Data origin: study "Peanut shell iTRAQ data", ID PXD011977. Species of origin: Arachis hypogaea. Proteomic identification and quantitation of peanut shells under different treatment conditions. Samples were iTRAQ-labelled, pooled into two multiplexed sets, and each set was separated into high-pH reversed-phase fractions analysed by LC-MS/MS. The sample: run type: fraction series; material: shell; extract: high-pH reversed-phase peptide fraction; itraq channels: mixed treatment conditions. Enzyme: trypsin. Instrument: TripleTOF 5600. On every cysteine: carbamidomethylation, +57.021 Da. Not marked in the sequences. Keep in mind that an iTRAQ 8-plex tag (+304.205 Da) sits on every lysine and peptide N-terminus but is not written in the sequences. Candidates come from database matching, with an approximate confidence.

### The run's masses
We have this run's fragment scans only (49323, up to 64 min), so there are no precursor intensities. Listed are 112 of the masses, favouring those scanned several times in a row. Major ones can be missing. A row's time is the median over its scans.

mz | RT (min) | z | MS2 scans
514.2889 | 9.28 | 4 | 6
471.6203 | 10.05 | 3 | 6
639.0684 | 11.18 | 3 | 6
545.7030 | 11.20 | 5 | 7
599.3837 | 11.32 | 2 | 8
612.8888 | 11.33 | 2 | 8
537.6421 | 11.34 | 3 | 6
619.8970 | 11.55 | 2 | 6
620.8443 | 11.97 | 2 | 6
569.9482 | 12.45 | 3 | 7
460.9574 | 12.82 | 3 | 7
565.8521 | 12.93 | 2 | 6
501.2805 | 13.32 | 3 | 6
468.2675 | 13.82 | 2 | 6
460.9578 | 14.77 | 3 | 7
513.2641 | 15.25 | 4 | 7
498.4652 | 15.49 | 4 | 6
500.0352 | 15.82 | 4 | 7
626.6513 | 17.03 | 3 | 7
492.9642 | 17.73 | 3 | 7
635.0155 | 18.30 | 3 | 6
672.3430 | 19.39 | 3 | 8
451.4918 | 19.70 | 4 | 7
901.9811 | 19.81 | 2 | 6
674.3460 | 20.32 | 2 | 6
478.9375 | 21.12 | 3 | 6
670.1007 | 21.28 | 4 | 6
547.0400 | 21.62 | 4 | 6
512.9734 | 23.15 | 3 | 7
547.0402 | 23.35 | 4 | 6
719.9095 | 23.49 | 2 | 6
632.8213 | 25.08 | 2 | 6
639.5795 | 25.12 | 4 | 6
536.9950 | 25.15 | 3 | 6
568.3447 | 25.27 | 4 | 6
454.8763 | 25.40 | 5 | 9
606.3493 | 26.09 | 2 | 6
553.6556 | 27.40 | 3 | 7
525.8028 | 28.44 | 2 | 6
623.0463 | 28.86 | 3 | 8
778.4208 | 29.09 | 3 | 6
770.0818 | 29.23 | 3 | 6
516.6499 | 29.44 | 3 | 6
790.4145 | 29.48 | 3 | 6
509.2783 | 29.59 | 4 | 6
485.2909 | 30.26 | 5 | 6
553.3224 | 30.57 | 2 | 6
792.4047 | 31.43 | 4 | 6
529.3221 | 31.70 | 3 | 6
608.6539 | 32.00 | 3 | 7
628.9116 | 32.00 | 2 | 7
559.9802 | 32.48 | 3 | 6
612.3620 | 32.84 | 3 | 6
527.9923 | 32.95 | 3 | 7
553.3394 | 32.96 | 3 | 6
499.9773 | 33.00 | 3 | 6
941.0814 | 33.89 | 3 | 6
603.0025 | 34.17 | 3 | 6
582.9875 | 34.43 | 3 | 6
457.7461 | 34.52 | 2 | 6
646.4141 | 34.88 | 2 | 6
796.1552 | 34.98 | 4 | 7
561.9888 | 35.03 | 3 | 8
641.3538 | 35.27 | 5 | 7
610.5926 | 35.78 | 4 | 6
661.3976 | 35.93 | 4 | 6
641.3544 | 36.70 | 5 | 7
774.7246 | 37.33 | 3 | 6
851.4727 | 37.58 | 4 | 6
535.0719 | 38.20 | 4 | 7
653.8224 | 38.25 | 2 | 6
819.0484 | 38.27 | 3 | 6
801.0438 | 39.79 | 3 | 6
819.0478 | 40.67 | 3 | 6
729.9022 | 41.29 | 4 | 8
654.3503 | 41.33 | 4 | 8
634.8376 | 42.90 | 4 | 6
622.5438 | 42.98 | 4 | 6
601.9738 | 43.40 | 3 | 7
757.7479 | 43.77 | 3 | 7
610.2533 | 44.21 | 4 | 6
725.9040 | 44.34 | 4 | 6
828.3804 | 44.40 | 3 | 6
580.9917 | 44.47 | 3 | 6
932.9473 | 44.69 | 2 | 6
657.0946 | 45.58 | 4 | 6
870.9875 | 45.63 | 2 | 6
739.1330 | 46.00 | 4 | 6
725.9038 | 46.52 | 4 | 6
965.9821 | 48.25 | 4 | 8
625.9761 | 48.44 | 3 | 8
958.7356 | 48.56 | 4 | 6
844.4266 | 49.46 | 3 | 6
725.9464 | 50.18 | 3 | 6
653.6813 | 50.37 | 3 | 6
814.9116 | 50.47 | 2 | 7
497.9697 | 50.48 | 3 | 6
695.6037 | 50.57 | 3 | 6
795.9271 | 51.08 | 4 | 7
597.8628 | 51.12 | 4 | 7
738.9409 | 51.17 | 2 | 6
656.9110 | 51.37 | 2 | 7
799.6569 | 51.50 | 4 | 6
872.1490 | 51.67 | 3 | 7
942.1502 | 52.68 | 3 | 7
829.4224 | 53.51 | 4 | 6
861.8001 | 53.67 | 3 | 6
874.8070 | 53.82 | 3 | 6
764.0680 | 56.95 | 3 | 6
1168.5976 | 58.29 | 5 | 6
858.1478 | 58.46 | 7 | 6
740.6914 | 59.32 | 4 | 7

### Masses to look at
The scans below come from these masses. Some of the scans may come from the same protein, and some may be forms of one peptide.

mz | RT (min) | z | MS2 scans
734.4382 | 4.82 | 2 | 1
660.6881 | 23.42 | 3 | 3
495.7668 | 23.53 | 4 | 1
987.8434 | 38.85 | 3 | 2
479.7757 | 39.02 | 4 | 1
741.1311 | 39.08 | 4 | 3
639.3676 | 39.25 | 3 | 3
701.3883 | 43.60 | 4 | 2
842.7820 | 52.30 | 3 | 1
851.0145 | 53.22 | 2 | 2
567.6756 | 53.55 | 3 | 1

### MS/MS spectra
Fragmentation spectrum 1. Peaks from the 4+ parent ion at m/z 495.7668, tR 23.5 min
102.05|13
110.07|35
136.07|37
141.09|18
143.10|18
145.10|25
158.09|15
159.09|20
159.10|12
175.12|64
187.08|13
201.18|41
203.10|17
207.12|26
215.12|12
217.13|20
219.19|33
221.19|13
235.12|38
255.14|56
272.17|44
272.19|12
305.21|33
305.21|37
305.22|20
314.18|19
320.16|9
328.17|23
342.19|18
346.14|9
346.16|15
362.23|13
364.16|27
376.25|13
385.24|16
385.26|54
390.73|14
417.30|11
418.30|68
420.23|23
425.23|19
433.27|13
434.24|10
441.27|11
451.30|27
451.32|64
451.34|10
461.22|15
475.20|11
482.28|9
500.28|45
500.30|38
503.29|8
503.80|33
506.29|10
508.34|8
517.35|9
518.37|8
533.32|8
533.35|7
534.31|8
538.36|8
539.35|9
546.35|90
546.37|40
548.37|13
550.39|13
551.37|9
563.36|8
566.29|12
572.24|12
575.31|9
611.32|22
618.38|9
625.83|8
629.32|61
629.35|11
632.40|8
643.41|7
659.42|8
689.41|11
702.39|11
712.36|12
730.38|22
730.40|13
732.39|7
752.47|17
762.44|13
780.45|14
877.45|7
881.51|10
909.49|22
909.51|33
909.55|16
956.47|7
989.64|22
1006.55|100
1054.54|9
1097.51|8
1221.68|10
Interpreted peaks: 110.07 = immonium H; 158.09 = y(1)-17; 175.12 = y(1); 255.14 = y(2)-17; 272.17 = y(2); 385.26 = y(3); 390.73 = b(4)^2+; 418.30 = b(1); 500.28 = y(4); 546.35 = b(2); 611.32 = y(5)-18; 625.83 = b(8)^2+; 629.32 = y(5); 643.41 = b(3); 712.36 = y(6)-18; 730.38 = y(6); 732.39 = b(10)-17^2+; 762.44 = b(4)-18; 877.45 = y(7); 881.51 = a(5); 909.51 = b(5); 956.47 = y(8)-18; 1006.55 = b(6)
Putative peptide: IQPHEPPFTEDLPR (near certain)
Source protein: PRISE-like Rossmann-fold domain-containing protein (Ahy_B05g075966, A0A444Z2C3)

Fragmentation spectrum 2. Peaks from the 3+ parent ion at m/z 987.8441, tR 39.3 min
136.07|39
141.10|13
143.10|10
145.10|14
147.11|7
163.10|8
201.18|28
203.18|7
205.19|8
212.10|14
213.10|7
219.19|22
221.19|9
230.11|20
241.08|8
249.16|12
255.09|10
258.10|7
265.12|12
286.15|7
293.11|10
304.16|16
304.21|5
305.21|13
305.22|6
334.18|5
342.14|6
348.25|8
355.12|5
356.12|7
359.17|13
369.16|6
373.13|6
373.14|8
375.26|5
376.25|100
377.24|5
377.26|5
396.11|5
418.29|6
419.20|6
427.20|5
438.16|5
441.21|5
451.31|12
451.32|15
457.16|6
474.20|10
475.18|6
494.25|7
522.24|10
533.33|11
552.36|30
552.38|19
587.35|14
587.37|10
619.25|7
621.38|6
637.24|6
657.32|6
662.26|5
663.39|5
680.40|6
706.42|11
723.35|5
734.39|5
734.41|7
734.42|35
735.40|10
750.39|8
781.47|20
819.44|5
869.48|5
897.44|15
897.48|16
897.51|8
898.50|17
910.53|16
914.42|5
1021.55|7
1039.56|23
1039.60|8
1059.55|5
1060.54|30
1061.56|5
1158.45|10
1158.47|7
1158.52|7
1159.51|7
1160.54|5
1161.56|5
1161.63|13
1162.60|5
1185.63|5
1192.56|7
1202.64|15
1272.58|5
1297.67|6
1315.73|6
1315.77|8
Interpreted peaks: 136.07 = immonium Y; 348.25 = a(1); 376.25 = b(1); 451.32 = y(1); 552.36 = y(2); 587.35 = b(3); 663.39 = y(3)-17; 706.42 = a(4); 734.41 = b(4); 781.47 = y(4); 869.48 = a(5); 897.48 = b(5); 910.53 = y(5); 1021.55 = y(6)-18; 1039.56 = y(6); 1060.54 = b(6); 1202.64 = y(7); 1297.67 = y(8)-18
Putative peptide: APNFYYTQEDILYEETQTK (near certain)
Source protein: PRISE-like Rossmann-fold domain-containing protein (Ahy_B05g075966, A0A444Z2C3)

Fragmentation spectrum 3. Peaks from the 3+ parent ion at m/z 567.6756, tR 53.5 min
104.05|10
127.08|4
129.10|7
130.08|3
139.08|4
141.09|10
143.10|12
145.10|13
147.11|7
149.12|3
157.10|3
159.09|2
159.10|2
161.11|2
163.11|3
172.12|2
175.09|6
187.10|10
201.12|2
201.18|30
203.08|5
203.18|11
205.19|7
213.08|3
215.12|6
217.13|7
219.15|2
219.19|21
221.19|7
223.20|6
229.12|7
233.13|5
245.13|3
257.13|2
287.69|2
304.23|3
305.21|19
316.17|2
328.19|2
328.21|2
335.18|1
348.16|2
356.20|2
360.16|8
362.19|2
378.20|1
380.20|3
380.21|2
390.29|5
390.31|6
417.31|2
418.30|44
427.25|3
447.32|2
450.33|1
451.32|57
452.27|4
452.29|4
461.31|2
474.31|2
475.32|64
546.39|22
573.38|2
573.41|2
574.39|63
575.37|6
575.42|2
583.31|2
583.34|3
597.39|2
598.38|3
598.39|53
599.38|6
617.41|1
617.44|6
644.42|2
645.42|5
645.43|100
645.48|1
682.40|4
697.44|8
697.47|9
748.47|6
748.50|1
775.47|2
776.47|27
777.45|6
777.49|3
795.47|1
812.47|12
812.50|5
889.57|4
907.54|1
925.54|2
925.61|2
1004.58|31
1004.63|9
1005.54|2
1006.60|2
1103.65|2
Interpreted peaks: 104.05 = immonium M; 157.10 = int GV; 245.13 = int ML; 316.17 = int AML; 360.16 = int MLD; 390.31 = a(1); 418.30 = b(1); 447.32 = a(2); 451.32 = y(1); 475.32 = b(2); 546.39 = a(3); 574.39 = b(3); 598.39 = y(2); 645.43 = b(4); 697.47 = y(3); 776.47 = b(5); 795.47 = y(4)-17; 812.47 = y(4); 1004.58 = b(7); 1103.65 = b(8)
Putative peptide: IGVAMLDVFK (near certain)
Source protein: Succinate--CoA ligase [ADP-forming] subunit alpha, mitochondrial (Ahy_B05g074385, A0A444YYS4)

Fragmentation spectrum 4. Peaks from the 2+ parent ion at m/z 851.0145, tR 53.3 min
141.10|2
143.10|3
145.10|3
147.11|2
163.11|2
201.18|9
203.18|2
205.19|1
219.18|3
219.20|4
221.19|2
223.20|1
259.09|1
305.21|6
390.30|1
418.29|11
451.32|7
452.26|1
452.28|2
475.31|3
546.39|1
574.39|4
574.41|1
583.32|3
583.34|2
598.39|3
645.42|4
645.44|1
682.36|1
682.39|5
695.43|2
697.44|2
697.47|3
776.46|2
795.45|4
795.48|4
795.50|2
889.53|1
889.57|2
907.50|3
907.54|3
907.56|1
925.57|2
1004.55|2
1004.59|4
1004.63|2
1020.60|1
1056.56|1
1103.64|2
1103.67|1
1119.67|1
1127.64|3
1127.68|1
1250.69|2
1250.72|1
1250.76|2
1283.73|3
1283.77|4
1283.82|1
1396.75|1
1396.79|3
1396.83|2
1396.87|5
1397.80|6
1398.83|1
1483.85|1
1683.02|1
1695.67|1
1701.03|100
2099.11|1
The same neutral mass as scan 3, at another charge and at about the same time. Recurring here: scan 3's b(2), b(3), b(4), b(5), b(7), b(8), y(1) and y(2).
Interpreted peaks: 305.21 = cleaved tag; 390.30 = a(1); 418.29 = b(1); 451.32 = y(1); 475.31 = b(2); 546.39 = a(3); 574.39 = b(3); 598.39 = y(2); 645.42 = b(4); 776.46 = b(5); 795.45 = y(4)-17; 889.53 = b(6); 907.56 = y(5)-18; 925.57 = y(5); 1004.59 = b(7); 1103.64 = b(8); 1127.64 = y(7); 1250.72 = b(9); 1283.73 = y(9); 1701.03 = p
Putative peptide: IGVAMLDVFK (near certain)
Source protein: Succinate--CoA ligase [ADP-forming] subunit alpha, mitochondrial (Ahy_B05g074385, A0A444YYS4)

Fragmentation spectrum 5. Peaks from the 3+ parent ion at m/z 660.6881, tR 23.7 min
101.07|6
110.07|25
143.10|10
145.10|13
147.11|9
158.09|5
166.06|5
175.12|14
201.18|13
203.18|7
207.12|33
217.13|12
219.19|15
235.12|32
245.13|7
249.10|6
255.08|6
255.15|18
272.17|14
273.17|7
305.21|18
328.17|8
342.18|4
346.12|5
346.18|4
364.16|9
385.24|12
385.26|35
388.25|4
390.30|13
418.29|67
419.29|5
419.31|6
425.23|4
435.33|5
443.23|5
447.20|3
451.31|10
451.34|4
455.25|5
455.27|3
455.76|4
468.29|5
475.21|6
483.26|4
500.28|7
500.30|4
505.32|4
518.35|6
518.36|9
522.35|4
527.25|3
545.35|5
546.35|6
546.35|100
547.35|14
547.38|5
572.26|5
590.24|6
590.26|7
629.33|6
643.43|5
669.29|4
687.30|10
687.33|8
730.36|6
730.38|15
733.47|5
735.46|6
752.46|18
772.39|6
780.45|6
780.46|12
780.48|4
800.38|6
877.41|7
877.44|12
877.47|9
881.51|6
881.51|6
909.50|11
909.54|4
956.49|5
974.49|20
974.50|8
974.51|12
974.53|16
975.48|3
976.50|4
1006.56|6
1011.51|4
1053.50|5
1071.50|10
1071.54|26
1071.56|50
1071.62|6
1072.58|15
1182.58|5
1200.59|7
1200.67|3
Same neutral mass as scan 1, in a different charge state and at about the same time. The peaks in common include that scan's b(6), y(1), y(2), y(3), y(4), y(5), y(6) and y(7).
Interpreted peaks: 101.07 = immonium Q; 110.07 = immonium H; 158.09 = y(1)-17; 175.12 = y(1); 255.15 = y(2)-17; 272.17 = y(2); 342.18 = int PPF; 346.12 = int TED; 346.18 = int PFT; 364.16 = int PHE; 385.26 = y(3); 390.30 = a(1); 418.29 = b(1); 483.26 = y(4)-17; 500.28 = y(4); 518.36 = a(2); 546.35 = b(2); 590.24 = int PFTED; 629.33 = y(5); 687.30 = int PPFTED; 730.38 = y(6); 780.46 = b(4); 877.44 = y(7); 881.51 = a(5); 909.50 = b(5); 956.49 = y(8)-18; 974.50 = y(8); 1006.56 = b(6); 1071.54 = y(9); 1182.58 = y(10)-18; 1200.59 = y(10)
Putative peptide: IQPHEPPFTEDLPR (near certain)
Source protein: PRISE-like Rossmann-fold domain-containing protein (Ahy_B05g075966, A0A444Z2C3)

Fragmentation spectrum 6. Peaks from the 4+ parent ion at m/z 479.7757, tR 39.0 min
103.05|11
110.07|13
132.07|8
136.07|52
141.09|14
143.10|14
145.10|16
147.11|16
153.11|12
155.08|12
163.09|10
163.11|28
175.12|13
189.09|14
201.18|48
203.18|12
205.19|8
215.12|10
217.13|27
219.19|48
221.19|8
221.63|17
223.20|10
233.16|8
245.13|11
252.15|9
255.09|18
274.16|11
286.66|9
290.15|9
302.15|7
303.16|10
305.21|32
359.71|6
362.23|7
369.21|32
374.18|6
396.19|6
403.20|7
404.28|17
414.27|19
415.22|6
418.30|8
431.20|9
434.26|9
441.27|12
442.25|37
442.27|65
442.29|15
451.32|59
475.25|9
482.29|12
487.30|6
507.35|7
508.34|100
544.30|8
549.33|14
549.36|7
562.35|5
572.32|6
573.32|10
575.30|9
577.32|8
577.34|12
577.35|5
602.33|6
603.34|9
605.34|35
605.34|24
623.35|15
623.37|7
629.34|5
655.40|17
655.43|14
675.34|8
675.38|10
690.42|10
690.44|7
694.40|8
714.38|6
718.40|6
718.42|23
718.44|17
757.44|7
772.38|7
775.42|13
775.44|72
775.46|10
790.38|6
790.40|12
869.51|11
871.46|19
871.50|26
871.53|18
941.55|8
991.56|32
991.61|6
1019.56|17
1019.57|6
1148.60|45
Interpreted peaks: 136.07 = immonium Y; 305.21 = cleaved tag; 359.71 = b(3)^2+; 414.27 = a(1); 431.20 = int GPFE; 442.27 = b(1); 451.32 = y(1); 508.34 = y(2); 577.34 = a(2); 605.34 = b(2); 655.40 = y(3); 690.42 = a(3); 718.42 = b(3); 757.44 = b(4)-18; 775.44 = b(4); 991.56 = a(6); 1019.56 = b(6); 1148.60 = b(7)
Putative peptide: HYLGPFELFGK (near certain)
Source protein: PRISE-like Rossmann-fold domain-containing protein (Ahy_B05g075966, A0A444Z2C3)

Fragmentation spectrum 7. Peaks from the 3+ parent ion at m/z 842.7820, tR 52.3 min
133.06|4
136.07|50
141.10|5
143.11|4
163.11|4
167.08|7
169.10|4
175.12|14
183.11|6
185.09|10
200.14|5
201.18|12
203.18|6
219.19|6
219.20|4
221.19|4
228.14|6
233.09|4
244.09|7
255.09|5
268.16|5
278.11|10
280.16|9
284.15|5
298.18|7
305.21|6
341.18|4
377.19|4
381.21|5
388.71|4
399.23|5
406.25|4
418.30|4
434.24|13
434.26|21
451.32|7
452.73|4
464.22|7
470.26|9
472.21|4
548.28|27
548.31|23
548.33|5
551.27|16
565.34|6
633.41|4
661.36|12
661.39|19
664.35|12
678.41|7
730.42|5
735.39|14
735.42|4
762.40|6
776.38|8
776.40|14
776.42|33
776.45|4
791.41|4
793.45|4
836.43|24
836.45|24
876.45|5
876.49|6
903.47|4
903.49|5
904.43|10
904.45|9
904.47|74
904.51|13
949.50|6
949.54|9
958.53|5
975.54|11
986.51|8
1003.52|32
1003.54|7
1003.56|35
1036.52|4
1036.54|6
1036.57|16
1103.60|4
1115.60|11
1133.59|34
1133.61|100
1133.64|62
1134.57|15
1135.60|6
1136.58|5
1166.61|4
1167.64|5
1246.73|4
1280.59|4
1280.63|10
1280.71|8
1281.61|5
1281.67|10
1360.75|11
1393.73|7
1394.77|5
Interpreted peaks: 136.07 = immonium Y; 175.12 = y(1); 377.19 = y(3); 399.23 = int PSLT; 434.26 = b(1); 464.22 = y(4); 470.26 = int PSLTA; 548.31 = b(2); 551.27 = y(5); 661.39 = b(3); 664.35 = y(6); 735.39 = y(7); 762.40 = y(14)^2+; 776.40 = b(4); 836.43 = y(8); 904.47 = b(5); 949.50 = y(9); 975.54 = a(6); 986.51 = b(6)-17; 1003.54 = b(6); 1036.54 = y(10); 1115.60 = y(11)-18; 1133.59 = y(11); 1166.61 = b(7); 1280.63 = b(8); 1393.73 = b(9)
Putative peptide: ENIDQVYNIPSLTALSSAMR (near certain)
Source protein: Amidase domain-containing protein (Ahy_A09g044579, A0A445BKB2)

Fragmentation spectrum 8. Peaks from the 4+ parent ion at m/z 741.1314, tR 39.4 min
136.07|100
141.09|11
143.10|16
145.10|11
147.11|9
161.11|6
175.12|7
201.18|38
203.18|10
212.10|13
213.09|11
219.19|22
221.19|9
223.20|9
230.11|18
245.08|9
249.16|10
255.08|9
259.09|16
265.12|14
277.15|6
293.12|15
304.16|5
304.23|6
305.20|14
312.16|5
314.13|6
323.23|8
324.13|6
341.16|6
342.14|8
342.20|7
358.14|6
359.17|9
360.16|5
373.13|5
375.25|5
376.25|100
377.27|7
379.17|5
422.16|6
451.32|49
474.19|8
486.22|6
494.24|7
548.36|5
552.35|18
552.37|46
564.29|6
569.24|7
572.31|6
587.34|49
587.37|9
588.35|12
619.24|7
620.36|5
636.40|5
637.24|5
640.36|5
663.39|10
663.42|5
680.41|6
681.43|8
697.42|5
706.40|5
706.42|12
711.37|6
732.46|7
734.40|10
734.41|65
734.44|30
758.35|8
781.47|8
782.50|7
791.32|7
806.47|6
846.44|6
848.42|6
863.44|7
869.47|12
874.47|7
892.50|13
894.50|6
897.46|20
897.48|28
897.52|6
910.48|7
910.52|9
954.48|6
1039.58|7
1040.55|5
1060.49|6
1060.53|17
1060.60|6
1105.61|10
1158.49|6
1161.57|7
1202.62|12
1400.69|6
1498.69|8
The same neutral mass as scan 2, in a different charge state and at about the same time. The peaks in common include scan 2's b(4), b(5), b(6), y(1), y(2), y(4), y(5) and y(7).
Interpreted peaks: 136.07 = immonium Y; 212.10 = int PN; 230.11 = int TQ; 245.08 = int ED; 259.09 = int EE; 265.12 = int YT; 359.17 = int PNF; 376.25 = b(1); 422.16 = int YEE; 451.32 = y(1); 552.37 = y(2); 587.34 = b(3); 663.39 = y(3)-17; 706.40 = y(9)-17^2+; 706.42 = a(4); 734.41 = b(4); 781.47 = y(4); 869.47 = a(5); 892.50 = y(5)-18; 897.48 = b(5); 910.52 = y(5); 1060.53 = b(6); 1161.57 = b(7); 1202.62 = y(7); 1400.69 = b(9)-18
Putative peptide: APNFYYTQEDILYEETQTK (near certain)
Source protein: PRISE-like Rossmann-fold domain-containing protein (Ahy_B05g075966, A0A444Z2C3)

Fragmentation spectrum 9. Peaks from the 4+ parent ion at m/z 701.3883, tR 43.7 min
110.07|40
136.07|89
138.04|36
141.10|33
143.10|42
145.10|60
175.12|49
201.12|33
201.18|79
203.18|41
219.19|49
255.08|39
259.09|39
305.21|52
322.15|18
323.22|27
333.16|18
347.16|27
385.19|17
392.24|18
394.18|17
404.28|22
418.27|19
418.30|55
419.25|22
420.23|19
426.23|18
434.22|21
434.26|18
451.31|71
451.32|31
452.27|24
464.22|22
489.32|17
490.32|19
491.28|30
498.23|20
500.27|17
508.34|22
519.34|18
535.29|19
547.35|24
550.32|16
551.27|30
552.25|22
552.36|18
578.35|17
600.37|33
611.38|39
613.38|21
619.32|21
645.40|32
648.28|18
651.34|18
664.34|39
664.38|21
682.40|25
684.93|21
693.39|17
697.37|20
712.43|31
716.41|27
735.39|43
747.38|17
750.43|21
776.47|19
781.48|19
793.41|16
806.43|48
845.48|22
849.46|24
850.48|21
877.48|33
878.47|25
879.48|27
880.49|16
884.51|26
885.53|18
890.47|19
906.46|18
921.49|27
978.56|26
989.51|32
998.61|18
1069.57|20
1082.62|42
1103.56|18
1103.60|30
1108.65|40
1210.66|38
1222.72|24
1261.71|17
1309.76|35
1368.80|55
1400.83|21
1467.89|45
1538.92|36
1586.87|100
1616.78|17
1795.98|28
Interpreted peaks: 175.12 = y(1); 434.26 = b(1); 464.22 = y(4); 551.27 = y(5); 664.34 = y(6); 735.39 = y(7); 747.38 = y(14)^2+; 806.43 = y(8); 850.48 = b(9)^2+; 989.51 = y(10)-17; 1082.62 = b(4); 1103.60 = y(11); 1309.76 = b(6); 1586.87 = b(8)
Putative peptide: EKTDQVYNIPSLAALSSAMR (near certain)
Source protein: a variant or close relative of Amidase domain-containing protein (Ahy_A09g044579, A0A445BKB2)

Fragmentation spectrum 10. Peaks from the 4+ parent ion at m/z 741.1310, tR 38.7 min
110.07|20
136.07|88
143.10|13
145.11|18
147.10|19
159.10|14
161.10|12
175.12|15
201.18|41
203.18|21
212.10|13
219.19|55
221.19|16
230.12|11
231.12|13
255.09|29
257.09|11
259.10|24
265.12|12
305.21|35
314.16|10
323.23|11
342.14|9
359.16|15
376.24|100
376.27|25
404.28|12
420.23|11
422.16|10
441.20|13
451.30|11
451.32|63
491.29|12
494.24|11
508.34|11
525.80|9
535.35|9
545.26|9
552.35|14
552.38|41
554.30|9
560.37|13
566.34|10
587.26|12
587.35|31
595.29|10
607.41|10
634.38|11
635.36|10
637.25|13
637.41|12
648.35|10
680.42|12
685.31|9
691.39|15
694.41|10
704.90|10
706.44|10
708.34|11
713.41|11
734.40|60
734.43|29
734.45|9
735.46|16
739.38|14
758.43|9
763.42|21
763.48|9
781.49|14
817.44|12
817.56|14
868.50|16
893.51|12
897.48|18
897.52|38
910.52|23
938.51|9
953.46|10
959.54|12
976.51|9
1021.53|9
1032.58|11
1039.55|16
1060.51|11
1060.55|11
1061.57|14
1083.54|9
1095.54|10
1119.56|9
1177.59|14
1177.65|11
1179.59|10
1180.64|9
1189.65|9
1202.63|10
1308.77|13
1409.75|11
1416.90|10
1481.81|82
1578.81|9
The same precursor as scan 8. Shared peaks include that scan's b(3), b(4), b(5), b(6), y(1), y(2), y(5) and y(7).
Interpreted peaks: 136.07 = immonium Y; 376.24 = b(1); 451.32 = y(1); 535.35 = y(2)-17; 552.38 = y(2); 587.35 = b(3); 680.42 = y(3); 734.40 = b(4); 897.48 = b(5); 910.52 = y(5); 1021.53 = y(6)-18; 1039.55 = y(6); 1060.55 = b(6); 1179.59 = y(16)-17^2+; 1202.63 = y(7)
Putative peptide: APNFYYTQEDILYEETQTK (near certain)
Source protein: PRISE-like Rossmann-fold domain-containing protein (Ahy_B05g075966, A0A444Z2C3)

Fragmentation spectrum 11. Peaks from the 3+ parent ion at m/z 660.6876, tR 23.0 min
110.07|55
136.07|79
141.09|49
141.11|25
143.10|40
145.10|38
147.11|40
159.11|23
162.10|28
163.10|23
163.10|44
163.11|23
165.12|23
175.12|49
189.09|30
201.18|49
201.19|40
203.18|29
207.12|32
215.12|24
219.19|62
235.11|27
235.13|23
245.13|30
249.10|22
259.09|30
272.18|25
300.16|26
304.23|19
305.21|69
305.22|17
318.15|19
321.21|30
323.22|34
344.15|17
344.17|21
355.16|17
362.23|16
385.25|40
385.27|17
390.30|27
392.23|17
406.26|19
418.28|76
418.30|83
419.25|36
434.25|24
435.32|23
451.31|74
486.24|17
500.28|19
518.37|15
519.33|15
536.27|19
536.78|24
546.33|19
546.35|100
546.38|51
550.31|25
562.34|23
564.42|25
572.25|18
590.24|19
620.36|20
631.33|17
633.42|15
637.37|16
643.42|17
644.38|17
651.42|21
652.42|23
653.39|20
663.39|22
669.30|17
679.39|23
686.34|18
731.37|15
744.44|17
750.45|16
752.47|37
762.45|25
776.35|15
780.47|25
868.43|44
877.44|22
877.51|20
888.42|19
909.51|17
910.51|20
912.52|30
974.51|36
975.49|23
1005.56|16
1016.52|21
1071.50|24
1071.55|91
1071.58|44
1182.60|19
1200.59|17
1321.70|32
Same precursor as scan 5. Recurring here: that scan's b(5), y(1), y(3), y(4), y(7), y(8), y(9) and y(10).
Interpreted peaks: 110.07 = immonium H; 175.12 = y(1); 385.25 = y(3); 390.30 = a(1); 418.30 = b(1); 500.28 = y(4); 518.37 = a(2); 546.35 = b(2); 643.42 = b(3); 752.47 = a(4); 762.45 = b(4)-18; 780.47 = b(4); 877.44 = y(7); 909.51 = b(5); 974.51 = y(8); 1071.55 = y(9); 1200.59 = y(10)
Putative peptide: IQPHEPPFTEDLPR (near certain)
Source protein: PRISE-like Rossmann-fold domain-containing protein (Ahy_B05g075966, A0A444Z2C3)

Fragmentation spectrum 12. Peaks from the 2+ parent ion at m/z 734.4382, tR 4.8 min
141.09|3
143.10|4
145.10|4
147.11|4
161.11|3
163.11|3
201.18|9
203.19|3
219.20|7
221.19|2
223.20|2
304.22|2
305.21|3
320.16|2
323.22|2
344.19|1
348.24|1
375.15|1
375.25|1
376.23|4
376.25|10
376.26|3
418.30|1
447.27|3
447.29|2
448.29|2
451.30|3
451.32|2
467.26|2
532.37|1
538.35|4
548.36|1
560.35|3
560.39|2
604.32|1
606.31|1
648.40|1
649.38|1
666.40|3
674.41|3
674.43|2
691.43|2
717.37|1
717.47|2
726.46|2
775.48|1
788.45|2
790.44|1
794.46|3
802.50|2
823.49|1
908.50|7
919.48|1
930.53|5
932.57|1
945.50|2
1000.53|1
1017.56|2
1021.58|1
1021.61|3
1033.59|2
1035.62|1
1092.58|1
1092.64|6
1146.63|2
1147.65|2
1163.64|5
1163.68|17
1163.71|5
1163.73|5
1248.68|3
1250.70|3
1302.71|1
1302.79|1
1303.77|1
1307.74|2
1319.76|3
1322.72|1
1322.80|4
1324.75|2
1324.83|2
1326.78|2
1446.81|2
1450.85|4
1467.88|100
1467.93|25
Interpreted peaks: 376.25 = b(1); 447.29 = b(2); 451.32 = y(1); 532.37 = a(3); 538.35 = y(2); 648.40 = y(3)-18; 649.38 = y(3)-17; 666.40 = y(3); 674.41 = b(4); 794.46 = y(4); 908.50 = y(5); 930.53 = b(6); 1000.53 = b(7)-17; 1017.56 = b(7); 1021.61 = y(6); 1092.64 = y(7); 1467.88 = p
Putative peptide: AALNQQSK (near certain)
Source protein: Succinate--CoA ligase [ADP-forming] subunit alpha, mitochondrial (Ahy_B05g074385, A0A444YYS4)

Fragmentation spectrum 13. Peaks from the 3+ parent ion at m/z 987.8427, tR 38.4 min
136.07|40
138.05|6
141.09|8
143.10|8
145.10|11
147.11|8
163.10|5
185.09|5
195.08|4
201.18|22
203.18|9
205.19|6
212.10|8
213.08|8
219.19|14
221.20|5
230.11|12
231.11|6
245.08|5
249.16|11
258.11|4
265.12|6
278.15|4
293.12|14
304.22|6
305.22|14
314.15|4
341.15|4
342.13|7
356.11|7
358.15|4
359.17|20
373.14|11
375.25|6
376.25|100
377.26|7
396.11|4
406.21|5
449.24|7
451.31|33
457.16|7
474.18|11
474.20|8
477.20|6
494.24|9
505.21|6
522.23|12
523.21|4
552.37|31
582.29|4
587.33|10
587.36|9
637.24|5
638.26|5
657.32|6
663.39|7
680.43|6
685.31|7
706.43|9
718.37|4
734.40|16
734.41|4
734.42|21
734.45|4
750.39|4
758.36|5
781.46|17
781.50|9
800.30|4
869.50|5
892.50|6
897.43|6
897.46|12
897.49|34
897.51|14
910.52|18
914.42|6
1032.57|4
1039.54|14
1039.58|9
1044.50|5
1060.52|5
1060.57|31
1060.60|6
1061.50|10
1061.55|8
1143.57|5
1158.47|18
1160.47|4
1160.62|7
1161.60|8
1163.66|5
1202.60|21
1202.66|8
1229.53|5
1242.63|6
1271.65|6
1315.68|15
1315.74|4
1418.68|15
Same precursor as scan 2. The peaks in common include that scan's b(1), b(4), b(5), b(6), y(1), y(4), y(5) and y(6).
Interpreted peaks: 136.07 = immonium Y; 373.14 = int QED; 376.25 = b(1); 451.31 = y(1); 474.20 = int FYY; 522.23 = int PNFY; 552.37 = y(2); 663.39 = y(3)-17; 680.43 = y(3); 734.41 = b(4); 781.46 = y(4); 892.50 = y(5)-18; 897.49 = b(5); 910.52 = y(5); 1039.54 = y(6); 1060.52 = b(6); 1143.57 = b(7)-18; 1161.60 = b(7); 1202.60 = y(7); 1271.65 = b(8)-18; 1315.68 = y(8); 1418.68 = b(9)
Putative peptide: APNFYYTQEDILYEETQTK (near certain)
Source protein: PRISE-like Rossmann-fold domain-containing protein (Ahy_B05g075966, A0A444Z2C3)

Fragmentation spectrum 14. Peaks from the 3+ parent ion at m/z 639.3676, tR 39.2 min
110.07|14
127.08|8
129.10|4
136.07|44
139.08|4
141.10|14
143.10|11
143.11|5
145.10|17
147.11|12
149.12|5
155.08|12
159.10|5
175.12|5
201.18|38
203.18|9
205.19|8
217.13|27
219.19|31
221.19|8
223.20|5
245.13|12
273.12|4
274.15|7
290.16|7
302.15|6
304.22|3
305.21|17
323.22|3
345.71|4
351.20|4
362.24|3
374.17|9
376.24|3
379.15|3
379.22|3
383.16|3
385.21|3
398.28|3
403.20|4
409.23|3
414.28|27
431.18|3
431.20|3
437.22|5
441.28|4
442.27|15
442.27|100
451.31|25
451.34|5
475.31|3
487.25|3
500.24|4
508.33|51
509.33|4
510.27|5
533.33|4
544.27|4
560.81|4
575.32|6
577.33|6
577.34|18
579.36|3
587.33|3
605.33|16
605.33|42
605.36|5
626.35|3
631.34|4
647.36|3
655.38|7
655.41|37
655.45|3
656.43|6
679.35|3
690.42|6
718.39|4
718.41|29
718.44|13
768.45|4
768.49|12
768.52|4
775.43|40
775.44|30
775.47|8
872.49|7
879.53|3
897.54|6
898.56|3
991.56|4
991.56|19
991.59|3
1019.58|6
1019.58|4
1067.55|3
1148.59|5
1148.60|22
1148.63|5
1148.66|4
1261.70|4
Same neutral mass as scan 6, at another charge and at about the same time. The peaks in common include that scan's b(2), b(3), b(4), b(6), b(7), y(1), y(2) and y(3).
Interpreted peaks: 110.07 = immonium H; 136.07 = immonium Y; 155.08 = int GP; 217.13 = int PF-28; 245.13 = int PF; 302.15 = int GPF; 305.21 = cleaved tag; 379.22 = b(4)-18^2+; 414.28 = a(1); 442.27 = b(1); 451.31 = y(1); 487.25 = int PFEL; 508.33 = y(2); 577.34 = a(2); 587.33 = b(2)-18; 605.33 = b(2); 631.34 = b(8)^2+; 655.41 = y(3); 690.42 = a(3); 718.41 = b(3); 768.49 = y(4); 775.44 = b(4); 872.49 = b(5); 879.53 = y(5)-18; 897.54 = y(5); 991.56 = a(6); 1019.58 = b(6); 1148.60 = b(7); 1261.70 = b(8)
Putative peptide: HYLGPFELFGK (near certain)
Source protein: PRISE-like Rossmann-fold domain-containing protein (Ahy_B05g075966, A0A444Z2C3)

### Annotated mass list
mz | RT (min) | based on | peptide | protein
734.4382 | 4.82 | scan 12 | AALNQQSK | Succinate--CoA ligase [ADP-forming] subunit alpha, mitochondrial (A0A444YYS4)
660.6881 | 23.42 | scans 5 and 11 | IQPHEPPFTEDLPR | PRISE-like Rossmann-fold domain-containing protein (A0A444Z2C3)
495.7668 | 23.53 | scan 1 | IQPHEPPFTEDLPR | PRISE-like Rossmann-fold domain-containing protein (A0A444Z2C3)
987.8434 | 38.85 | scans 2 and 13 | APNFYYTQEDILYEETQTK | PRISE-like Rossmann-fold domain-containing protein (A0A444Z2C3)
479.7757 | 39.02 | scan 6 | HYLGPFELFGK | PRISE-like Rossmann-fold domain-containing protein (A0A444Z2C3)
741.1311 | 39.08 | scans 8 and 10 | APNFYYTQEDILYEETQTK | PRISE-like Rossmann-fold domain-containing protein (A0A444Z2C3)
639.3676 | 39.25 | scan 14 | HYLGPFELFGK | PRISE-like Rossmann-fold domain-containing protein (A0A444Z2C3)
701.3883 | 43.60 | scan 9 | EKTDQVYNIPSLAALSSAMR | a variant or close relative of Amidase domain-containing protein (A0A445BKB2)
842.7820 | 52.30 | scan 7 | ENIDQVYNIPSLTALSSAMR | Amidase domain-containing protein (A0A445BKB2)
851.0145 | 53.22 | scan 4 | IGVAMLDVFK | Succinate--CoA ligase [ADP-forming] subunit alpha, mitochondrial (A0A444YYS4)
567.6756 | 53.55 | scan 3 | IGVAMLDVFK | Succinate--CoA ligase [ADP-forming] subunit alpha, mitochondrial (A0A444YYS4)

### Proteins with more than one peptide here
- Scans 1, 2, 5, 6, 8, 10, 11, 13 and 14: 3 peptides of PRISE-like Rossmann-fold domain-containing protein (Ahy_B05g075966, A0A444Z2C3). These scans cover residues 146-170 and 173-191 of its 388 residues.
- Scans 3, 4 and 12: 2 peptides of Succinate--CoA ligase [ADP-forming] subunit alpha, mitochondrial (Ahy_B05g074385, A0A444YYS4). These scans cover residues 141-148 and 313-322 of its 328 residues.
- Scans 7 and 9: 2 peptides of Amidase domain-containing protein (Ahy_A09g044579, A0A445BKB2) or of its close relatives.